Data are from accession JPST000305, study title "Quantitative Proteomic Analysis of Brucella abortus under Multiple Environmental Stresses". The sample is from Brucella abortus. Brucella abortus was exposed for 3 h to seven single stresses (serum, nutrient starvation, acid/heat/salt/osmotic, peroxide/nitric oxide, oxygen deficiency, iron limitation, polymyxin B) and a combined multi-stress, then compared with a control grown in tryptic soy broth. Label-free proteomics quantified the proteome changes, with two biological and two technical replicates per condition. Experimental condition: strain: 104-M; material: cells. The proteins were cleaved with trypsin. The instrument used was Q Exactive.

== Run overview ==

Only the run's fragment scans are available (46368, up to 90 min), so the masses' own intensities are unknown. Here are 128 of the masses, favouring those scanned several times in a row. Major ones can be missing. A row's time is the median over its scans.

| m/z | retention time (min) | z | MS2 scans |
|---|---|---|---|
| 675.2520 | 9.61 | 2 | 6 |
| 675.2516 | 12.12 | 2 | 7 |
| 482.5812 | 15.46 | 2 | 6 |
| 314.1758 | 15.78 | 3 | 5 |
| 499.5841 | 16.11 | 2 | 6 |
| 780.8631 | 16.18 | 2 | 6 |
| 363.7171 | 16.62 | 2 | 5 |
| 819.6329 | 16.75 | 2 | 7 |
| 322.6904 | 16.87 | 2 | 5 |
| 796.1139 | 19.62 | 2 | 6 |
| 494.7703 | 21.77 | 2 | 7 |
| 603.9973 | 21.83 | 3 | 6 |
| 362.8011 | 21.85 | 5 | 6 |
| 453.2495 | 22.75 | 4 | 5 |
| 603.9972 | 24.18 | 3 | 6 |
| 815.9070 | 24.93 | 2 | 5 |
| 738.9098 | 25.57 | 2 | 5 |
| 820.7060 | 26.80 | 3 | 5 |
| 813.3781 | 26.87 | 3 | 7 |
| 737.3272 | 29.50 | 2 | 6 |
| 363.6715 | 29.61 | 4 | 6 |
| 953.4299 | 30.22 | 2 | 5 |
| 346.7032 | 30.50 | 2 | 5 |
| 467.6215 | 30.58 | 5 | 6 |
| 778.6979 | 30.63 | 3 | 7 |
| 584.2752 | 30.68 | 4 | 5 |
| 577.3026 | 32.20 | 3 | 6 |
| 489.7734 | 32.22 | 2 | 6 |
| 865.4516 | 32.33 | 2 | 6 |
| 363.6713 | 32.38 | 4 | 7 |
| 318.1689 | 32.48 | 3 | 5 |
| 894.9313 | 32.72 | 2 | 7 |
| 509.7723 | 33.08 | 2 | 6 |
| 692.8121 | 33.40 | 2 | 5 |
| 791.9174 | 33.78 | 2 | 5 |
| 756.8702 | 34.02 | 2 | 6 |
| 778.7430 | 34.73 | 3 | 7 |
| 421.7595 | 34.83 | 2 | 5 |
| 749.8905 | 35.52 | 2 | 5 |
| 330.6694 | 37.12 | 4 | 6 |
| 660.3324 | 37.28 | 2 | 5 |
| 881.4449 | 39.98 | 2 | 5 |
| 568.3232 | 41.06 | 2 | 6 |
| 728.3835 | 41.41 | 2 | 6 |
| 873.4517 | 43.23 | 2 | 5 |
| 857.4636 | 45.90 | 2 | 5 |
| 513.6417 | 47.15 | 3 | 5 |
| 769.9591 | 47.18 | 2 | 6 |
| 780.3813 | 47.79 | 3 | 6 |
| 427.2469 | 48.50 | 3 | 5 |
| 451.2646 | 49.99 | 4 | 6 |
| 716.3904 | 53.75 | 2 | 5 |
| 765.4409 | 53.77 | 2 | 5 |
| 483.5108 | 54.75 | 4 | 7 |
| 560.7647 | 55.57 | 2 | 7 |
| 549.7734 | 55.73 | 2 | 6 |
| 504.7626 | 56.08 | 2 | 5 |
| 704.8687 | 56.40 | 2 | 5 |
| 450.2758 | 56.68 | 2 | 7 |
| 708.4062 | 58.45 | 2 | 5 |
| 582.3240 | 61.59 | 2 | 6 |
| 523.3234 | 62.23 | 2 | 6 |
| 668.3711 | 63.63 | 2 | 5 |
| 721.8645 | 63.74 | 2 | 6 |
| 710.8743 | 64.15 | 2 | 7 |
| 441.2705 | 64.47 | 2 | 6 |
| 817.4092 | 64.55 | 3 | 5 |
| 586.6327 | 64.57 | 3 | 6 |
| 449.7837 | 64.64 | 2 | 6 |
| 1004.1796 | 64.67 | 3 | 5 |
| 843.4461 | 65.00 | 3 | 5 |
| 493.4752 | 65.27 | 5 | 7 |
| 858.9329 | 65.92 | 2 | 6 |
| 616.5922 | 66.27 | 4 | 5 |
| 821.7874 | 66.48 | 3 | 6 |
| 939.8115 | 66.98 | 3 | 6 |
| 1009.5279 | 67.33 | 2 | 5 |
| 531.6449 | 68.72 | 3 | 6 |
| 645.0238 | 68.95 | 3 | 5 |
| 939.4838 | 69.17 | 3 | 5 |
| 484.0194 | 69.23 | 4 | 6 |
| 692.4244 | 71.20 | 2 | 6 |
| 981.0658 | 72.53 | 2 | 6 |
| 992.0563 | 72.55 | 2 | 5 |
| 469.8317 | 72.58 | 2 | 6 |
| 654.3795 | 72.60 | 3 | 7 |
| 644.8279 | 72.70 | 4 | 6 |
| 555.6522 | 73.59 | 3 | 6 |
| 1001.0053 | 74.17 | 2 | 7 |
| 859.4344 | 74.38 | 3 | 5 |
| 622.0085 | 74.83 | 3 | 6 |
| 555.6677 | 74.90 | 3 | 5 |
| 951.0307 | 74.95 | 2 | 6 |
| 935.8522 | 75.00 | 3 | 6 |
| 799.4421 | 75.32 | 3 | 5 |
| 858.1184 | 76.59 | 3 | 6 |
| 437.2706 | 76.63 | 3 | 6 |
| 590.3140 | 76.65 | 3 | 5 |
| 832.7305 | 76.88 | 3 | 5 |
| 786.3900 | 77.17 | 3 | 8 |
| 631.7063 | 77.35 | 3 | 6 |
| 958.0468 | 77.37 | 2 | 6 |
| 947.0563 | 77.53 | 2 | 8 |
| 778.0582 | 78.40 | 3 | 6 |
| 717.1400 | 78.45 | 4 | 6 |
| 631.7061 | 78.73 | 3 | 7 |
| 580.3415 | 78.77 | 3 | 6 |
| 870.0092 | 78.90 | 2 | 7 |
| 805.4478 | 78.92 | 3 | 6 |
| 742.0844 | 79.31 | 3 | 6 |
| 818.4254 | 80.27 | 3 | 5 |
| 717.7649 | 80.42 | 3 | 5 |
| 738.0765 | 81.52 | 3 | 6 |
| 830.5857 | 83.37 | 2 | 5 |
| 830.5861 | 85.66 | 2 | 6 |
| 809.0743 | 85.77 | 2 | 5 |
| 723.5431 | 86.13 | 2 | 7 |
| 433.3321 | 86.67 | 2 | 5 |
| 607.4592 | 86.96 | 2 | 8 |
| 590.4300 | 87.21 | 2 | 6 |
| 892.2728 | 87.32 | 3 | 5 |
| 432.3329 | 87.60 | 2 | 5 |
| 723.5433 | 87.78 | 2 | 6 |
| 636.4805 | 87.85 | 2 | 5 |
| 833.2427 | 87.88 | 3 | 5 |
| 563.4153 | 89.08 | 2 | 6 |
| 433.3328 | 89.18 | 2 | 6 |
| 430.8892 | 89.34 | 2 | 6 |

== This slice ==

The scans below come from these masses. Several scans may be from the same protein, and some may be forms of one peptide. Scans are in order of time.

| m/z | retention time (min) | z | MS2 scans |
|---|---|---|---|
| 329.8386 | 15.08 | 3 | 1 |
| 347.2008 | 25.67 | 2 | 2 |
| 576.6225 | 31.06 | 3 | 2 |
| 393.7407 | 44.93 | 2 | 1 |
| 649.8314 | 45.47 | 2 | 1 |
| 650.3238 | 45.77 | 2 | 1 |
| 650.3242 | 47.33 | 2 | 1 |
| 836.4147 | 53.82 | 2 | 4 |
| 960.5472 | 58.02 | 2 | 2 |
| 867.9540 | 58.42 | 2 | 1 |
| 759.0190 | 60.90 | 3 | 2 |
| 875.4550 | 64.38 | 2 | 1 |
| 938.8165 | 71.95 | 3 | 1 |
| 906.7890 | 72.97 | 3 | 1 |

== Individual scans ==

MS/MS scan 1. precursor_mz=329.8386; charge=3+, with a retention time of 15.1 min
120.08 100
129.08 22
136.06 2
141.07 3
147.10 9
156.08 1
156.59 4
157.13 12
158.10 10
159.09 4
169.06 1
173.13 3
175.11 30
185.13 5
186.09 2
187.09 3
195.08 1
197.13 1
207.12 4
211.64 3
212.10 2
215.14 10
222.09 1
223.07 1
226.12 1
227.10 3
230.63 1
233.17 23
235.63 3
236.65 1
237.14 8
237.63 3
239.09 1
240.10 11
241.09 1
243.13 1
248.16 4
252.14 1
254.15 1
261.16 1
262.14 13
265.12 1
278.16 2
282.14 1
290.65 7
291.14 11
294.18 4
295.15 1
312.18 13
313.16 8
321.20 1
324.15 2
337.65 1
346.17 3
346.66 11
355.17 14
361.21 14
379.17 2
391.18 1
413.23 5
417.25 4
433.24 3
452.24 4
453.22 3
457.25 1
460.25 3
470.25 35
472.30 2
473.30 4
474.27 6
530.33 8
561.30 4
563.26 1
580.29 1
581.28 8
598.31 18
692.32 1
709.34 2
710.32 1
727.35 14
Ion assignments:
F immonium	120.08
y2^2+	156.59
QG internal	186.09
y3^2+	207.12
IE-28 internal	215.14
a2	233.17
y4^2+	235.63
IE internal	243.13
b2	261.16
y5-18^2+	290.65
y5-17^2+	291.14
y2-17	295.15
y2	312.18
y6-18^2+	355.17
y3	413.23
y4-18	452.24
y4-17	453.22
y4	470.25
y5-18	580.29
y5-17	581.28
y5	598.31
y6-18	709.34
y6-17	710.32
y6	727.35
Call: FIEQGTHR, probability 99%

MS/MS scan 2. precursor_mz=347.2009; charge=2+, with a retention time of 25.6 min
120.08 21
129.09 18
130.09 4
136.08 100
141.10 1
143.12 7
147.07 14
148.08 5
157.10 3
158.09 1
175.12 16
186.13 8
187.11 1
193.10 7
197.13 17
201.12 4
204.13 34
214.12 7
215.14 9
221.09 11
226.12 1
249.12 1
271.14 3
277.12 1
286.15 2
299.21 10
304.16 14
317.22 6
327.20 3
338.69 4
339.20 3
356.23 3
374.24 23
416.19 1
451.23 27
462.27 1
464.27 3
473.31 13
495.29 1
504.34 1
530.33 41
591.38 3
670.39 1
Ion assignments:
y1-17	130.09
Y immonium	136.08
GV internal	157.10
y2-18	186.13
y2-17	187.11
a2	193.10
y2	204.13
GVG internal	214.12
b2	221.09
y3-18	299.21
y3	317.22
GVGI internal	327.20
precursor-17^2+	338.69
y4-18	356.23
y4	374.24
y5	473.31
y6	530.33
Call: YGVGIGK, probability 99%

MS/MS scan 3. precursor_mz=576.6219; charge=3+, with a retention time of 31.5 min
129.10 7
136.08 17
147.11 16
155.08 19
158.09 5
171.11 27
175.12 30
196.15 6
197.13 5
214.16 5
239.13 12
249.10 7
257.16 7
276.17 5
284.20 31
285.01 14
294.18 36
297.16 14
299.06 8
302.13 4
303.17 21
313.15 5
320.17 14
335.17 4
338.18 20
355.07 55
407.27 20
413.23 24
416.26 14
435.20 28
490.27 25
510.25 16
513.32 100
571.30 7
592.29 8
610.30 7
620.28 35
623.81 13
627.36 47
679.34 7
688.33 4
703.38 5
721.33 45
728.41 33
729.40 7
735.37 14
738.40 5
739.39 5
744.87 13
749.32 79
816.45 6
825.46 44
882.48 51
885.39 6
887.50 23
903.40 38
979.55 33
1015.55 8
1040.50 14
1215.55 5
Ion assignments:
Y immonium	136.08
y1-17	158.09
LG internal	171.11
y1	175.12
y5^2+	257.16
b5-17^2+	302.13
PTN internal	313.15
b2	320.17
y8^2+	413.23
y4	416.26
b3	435.20
y10^2+	490.27
y5	513.32
a5	592.29
y12-17^2+	610.30
b5	620.28
y6	627.36
a6	721.33
y7	728.41
b6	749.32
y8	825.46
y9	882.48
b8-18	885.39
b8	903.40
y10	979.55
b11	1215.55
Call: YRN[Deamidated]GQEPGPTNPLGAR, probability 98%

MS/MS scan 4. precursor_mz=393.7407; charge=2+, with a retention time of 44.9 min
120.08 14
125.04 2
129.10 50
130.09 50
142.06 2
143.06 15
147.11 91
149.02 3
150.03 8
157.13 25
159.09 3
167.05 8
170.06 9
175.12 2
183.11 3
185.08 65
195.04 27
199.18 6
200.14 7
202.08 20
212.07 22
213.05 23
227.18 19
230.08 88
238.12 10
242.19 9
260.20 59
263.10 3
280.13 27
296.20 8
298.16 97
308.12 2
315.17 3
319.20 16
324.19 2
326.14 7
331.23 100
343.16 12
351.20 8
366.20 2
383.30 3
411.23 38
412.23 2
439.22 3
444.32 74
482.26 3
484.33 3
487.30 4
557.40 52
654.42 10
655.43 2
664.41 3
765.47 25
Ion assignments:
y1-18	129.10
y1-17	130.09
y1	147.11
LL-28 internal	199.18
a2	202.08
b2-18	212.07
b2-17	213.05
LL internal	227.18
b2	230.08
y2-18	242.19
y2	260.20
a3	315.17
b3-17	326.14
y3	331.23
b3	343.16
b4-17	439.22
y4	444.32
y5	557.40
y6-17	654.42
Call: DNLLALK, probability 99%

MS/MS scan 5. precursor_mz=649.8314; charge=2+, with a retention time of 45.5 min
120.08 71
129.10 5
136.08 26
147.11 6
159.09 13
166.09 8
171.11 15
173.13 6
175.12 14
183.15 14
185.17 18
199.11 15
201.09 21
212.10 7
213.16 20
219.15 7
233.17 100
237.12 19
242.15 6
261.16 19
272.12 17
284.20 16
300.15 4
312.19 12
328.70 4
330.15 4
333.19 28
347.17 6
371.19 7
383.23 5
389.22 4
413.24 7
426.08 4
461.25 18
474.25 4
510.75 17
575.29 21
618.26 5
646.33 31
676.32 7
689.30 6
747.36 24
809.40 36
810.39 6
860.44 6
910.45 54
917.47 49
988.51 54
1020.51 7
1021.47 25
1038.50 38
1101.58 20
Ion assignments:
F immonium	120.08
y1-18	129.10
Y immonium	136.08
y1	147.11
W immonium	159.09
a2	233.17
IQ internal	242.15
b2	261.16
y2	333.19
b3	389.22
y4	461.25
y9-18^2+	510.75
y5	575.29
y6	646.33
y7	809.40
y8	910.45
y9-18	1020.51
y9-17	1021.47
y9	1038.50
Call: FIQTYANGAWK, probability 99%
Probably co-isolated: TPIAGLATVEGDR (2+, m/z 650.35): y1 175.12, b2 199.11, b3 312.19, b4 383.23, y6 676.32, y7 747.36, y9 917.47, y10 988.51, y11 1101.58

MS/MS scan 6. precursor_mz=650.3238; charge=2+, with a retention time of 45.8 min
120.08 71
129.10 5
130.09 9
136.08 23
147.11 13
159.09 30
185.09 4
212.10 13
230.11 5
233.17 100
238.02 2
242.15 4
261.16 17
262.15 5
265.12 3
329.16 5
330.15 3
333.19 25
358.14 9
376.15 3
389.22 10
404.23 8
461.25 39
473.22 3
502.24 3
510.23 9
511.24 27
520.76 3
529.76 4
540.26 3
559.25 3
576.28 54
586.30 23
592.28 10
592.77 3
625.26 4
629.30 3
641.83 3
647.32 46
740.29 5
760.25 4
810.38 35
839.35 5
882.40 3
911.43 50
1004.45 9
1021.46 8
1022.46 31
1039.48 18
Against scan 5, this peptide measures about 0.98 Da heavier. Shared peaks include scan 5's b2, b3, y1, y2 and y4. Moved by the same mass: scan 5's y5 to 576.28, y6 to 647.32, y7 to 810.38, y8 to 911.43, y9 to 1039.48.
Ion assignments:
F immonium	120.08
y1-18	129.10
y1-17	130.09
Y immonium	136.08
y1	147.11
W immonium	159.09
QT-18 internal	212.10
QT internal	230.11
a2	233.17
IQ internal	242.15
b2	261.16
TY internal	265.12
y2	333.19
b3	389.22
y3	404.23
y4	461.25
y9-18^2+	511.24
y5-17	559.25
y5	576.28
y6	647.32
y7	810.38
y8	911.43
y9-17	1022.46
y9	1039.48
Call: FIQTYAN[Deamidated]GAWK, probability 99%

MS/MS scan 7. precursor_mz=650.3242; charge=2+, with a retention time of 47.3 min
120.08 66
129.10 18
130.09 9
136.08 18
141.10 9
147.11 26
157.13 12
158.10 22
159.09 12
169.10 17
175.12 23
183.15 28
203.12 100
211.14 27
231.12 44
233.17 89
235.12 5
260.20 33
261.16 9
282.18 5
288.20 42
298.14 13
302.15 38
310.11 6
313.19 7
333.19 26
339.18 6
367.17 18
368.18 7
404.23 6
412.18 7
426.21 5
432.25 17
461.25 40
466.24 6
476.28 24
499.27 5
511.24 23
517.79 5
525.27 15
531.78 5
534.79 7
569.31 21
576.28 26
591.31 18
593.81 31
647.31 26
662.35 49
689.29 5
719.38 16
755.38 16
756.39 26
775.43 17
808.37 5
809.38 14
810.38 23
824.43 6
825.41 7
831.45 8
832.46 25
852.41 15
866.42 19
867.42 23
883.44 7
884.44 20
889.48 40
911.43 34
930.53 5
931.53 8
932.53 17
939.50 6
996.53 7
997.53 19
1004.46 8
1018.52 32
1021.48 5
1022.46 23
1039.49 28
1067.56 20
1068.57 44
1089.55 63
Same precursor as scan 6, but 2 min later. Shared peaks include scan 6's y2, y3, y4, y5, y6, y7, y8 and y9.
Ion assignments:
F immonium	120.08
y1-18	129.10
y1-17	130.09
Y immonium	136.08
y1	147.11
W immonium	159.09
a2	233.17
b2	261.16
y2	333.19
y3	404.23
y4	461.25
y9-18^2+	511.24
y5	576.28
y6	647.31
y7	810.38
y8	911.43
y9-18	1021.48
y9-17	1022.46
y9	1039.49
Call: FIQTYAN[Deamidated]GAWK, probability 99%

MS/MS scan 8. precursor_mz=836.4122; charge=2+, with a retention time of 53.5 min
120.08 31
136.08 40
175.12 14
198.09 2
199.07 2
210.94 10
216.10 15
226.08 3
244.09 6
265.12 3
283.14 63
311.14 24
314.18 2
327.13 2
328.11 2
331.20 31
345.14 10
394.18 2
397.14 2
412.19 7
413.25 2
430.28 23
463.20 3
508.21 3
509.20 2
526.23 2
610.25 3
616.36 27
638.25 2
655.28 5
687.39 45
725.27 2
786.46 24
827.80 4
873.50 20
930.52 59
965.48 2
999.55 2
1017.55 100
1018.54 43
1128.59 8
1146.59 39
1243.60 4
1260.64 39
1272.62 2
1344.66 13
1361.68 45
Ion assignments:
F immonium	120.08
Y immonium	136.08
y1	175.12
TN-18 internal	198.09
TN internal	216.10
NE-18 internal	226.08
NE internal	244.09
YT internal	265.12
a2	283.14
b2	311.14
TNE-18 internal	327.13
y3	331.20
TNE internal	345.14
b3-18	394.18
b3	412.19
y4-17	413.25
y4	430.28
b4-17	509.20
b4	526.23
y5	616.36
b5-17	638.25
y6	687.39
y7	786.46
y8	873.50
y9	930.52
y10-18	999.55
y10	1017.55
y11-18	1128.59
y11	1146.59
y12-17	1243.60
y12	1260.64
y13-17	1344.66
y13	1361.68
Call: FYTNESGSVAWVGVR, probability 99%

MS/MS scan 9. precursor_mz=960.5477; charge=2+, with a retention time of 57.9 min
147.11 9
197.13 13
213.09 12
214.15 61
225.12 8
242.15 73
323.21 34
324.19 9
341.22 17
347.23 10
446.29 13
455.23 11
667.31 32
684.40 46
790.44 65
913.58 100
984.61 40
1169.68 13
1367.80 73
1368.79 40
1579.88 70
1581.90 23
Ion assignments:
y1	147.11
VP internal	197.13
PD internal	213.09
a2	214.15
b2-17	225.12
b2	242.15
b3-18	323.21
b3-17	324.19
b3	341.22
y3	347.23
y4	446.29
PTGQA internal	455.23
y14^2+	684.40
y16^2+	790.44
y9	913.58
y10	984.61
y12	1169.68
y14	1367.80
y16	1579.88
Call: QIVPDPTGQAPGTIVVSLK, probability 99%

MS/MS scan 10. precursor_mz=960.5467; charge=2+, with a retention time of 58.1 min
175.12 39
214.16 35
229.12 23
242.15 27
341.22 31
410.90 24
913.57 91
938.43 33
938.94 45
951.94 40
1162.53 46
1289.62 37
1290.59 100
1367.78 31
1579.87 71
The same precursor as scan 9 and at about the same time. Recurring here: that scan's b2, b3, y9, y14 and y16.
Ion assignments:
a2	214.16
b2	242.15
b3	341.22
y9	913.57
y14	1367.78
y16	1579.87
Call: QIVPDPTGQAPGTIVVSLK, probability 60%

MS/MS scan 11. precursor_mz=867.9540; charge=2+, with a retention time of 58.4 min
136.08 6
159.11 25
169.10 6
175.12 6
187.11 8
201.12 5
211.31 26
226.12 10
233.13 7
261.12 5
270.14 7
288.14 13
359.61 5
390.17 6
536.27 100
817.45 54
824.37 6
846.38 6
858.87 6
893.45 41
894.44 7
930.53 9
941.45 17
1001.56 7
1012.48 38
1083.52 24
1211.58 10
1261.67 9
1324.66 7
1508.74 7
Ion assignments:
Y immonium	136.08
a2	159.11
b2-18	169.10
b2	187.11
VT internal	201.12
PY-28 internal	233.13
PY internal	261.12
b3-18	270.14
PYE internal	390.17
y4	536.27
y7	817.45
y8	930.53
y9	1001.56
y11	1261.67
Call: SVTEGPYALPAIPYEK, probability 90%

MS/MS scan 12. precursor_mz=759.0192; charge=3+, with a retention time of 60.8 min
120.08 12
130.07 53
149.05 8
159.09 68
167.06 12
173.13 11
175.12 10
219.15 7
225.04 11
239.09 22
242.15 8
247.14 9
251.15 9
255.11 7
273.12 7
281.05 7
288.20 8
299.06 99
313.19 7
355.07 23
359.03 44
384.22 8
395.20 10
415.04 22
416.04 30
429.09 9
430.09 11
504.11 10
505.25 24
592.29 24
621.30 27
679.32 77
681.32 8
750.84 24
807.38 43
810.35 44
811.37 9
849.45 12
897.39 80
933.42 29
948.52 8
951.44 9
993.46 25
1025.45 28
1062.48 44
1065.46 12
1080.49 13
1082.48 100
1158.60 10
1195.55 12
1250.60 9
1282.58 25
Ion assignments:
W immonium	159.09
y1	175.12
b2	251.15
GQS-18 internal	255.11
GQS internal	273.12
y2	288.20
b4	395.20
y4	505.25
y5	592.29
b6	621.30
y6	679.32
b12-17^2+	681.32
b7	807.38
y7	810.35
y8	897.39
b8	993.46
y9	1025.45
b9-18	1062.48
y10-17	1065.46
b9	1080.49
y10	1082.48
y11	1195.55
b11	1250.60
y12	1282.58
Call: IHGSPEWWSIGQSMSSGC[Carbamidomethyl]IR, probability 99%

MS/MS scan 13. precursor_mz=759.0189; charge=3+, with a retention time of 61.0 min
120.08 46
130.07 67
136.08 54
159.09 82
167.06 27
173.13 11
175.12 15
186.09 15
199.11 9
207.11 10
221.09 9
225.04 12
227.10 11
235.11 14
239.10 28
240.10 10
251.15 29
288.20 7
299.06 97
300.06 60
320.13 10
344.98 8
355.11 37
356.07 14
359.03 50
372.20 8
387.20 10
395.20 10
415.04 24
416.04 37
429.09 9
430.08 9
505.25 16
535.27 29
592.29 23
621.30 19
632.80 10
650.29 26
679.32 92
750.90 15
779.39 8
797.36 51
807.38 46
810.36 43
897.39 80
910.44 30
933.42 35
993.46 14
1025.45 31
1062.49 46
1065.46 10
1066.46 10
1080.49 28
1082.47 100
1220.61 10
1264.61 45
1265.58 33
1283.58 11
Same precursor as scan 12 and at about the same time. Recurring here: scan 12's y2, y4, y5, y6, y7, y8, y9 and y10.
Ion assignments:
W immonium	159.09
y1	175.12
GQ internal	186.09
PE-28 internal	199.11
PE internal	227.10
b2	251.15
y2	288.20
WSI internal	387.20
b4	395.20
y4	505.25
y5	592.29
b6	621.30
y12-18^2+	632.80
y6	679.32
b7	807.38
y7	810.36
y8	897.39
b8	993.46
y9	1025.45
b9-18	1062.49
y10-17	1065.46
y10-17 iso1	1066.46
b9	1080.49
y10	1082.47
y12-17	1265.58
Call: IHGSPEWWSIGQSMSSGC[Carbamidomethyl]IR, probability 99%

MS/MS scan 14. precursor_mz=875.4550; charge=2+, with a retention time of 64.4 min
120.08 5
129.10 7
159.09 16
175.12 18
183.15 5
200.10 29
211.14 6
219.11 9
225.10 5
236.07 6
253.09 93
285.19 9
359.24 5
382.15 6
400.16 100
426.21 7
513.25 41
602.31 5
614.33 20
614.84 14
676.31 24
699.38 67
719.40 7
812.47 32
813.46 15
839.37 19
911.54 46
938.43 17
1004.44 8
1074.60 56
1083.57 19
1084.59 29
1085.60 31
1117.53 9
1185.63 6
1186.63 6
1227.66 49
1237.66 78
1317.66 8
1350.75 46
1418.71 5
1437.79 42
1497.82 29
Ion assignments:
F immonium	120.08
y1	175.12
LP-28 internal	183.15
LP internal	211.14
a2	225.10
b2	253.09
y3	359.24
b3-18	382.15
b3	400.16
b4	513.25
b5	676.31
y7	699.38
y8	812.47
b6	839.37
y9	911.54
b7	938.43
y10	1074.60
y11	1237.66
y12	1350.75
y13	1497.82
Call: DHFLYYVLPGGEALR, probability 99%

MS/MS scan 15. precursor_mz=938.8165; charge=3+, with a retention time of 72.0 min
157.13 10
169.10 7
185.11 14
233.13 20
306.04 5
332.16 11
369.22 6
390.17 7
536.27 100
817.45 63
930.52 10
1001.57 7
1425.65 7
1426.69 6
Ion assignments:
a2	157.13
PA internal	169.10
PYA internal	332.16
b4-18	369.22
PYE internal	390.17
y4	536.27
y7	817.45
y8	930.52
y9	1001.57
Call: AITTPDVM[Oxidation]YASVTEGPYALPAIPYEK isolated at M+1, probability 60%

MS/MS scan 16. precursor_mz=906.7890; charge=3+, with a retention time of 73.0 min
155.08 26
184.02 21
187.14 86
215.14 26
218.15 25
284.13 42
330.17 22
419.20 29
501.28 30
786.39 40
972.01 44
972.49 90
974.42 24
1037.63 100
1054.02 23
Ion assignments:
PG internal	155.08
a2	187.14
b2	215.14
y2	218.15
PGE internal	284.13
b3	330.17
y18^2+	972.01
y11	1037.63
Call: TLDPGEYPFFDDFHPGGTPAILIAK, probability 60%

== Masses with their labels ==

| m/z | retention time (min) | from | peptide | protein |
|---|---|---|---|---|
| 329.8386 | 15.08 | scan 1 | FIEQGTHR | Hypothetical conserved protein (Q578W1) |
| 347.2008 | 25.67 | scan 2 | YGVGIGK | Lipoprotein, hypothetical (Q57FW6) |
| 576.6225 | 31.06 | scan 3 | YRN[Deamidated]GQEPGPTNPLGAR | Lipoprotein, hypothetical (Q57FW6) |
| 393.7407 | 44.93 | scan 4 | DNLLALK | Hypothetical conserved protein (Q578W1) |
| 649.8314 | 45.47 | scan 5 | FIQTYANGAWK | Hypothetical conserved protein (Q578W1) |
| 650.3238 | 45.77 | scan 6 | FIQTYAN[Deamidated]GAWK | Hypothetical conserved protein (Q578W1) |
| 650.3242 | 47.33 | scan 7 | FIQTYAN[Deamidated]GAWK | Hypothetical conserved protein (Q578W1) |
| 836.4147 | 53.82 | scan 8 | FYTNESGSVAWVGVR | Hypothetical conserved protein (Q578W1) |
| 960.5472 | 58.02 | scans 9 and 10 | QIVPDPTGQAPGTIVVSLK | Lipoprotein, hypothetical (Q57FW6) |
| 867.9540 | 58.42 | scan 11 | SVTEGPYALPAIPYEK | Lipoprotein, hypothetical (Q57FW6) |
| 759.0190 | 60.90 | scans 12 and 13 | IHGSPEWWSIGQSMSSGC[Carbamidomethyl]IR | Lipoprotein, hypothetical (Q57FW6) |
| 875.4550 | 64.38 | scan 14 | DHFLYYVLPGGEALR | Lipoprotein, hypothetical (Q57FW6) |
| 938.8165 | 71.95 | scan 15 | AITTPDVM[Oxidation]YASVTEGPYALPAIPYEK isolated at M+1 (uncertain) | Lipoprotein, hypothetical (Q57FW6), if the peptide is right |
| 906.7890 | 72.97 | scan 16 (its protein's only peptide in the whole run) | TLDPGEYPFFDDFHPGGTPAILIAK (uncertain) | EfeO-type cupredoxin-like domain-containing protein (Q577H2), if the peptide is right (rests on one peptide) |

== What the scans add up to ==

- Scans 1, 4, 5, 6, 7 and 8: 4 peptides of Hypothetical conserved protein (BruAb2_0394, Q578W1). These scans cover residues 45-67 and 75-92 of its 95 residues.
- Scans 2, 3, 9, 11, 12, 13 and 14: 6 peptides of Lipoprotein, hypothetical (BruAb1_0050, Q57FW6). These scans cover residues 71-86, 94-134, 170-185 and 200-219 of its 241 residues. Scans 10 and 15 may belong here too.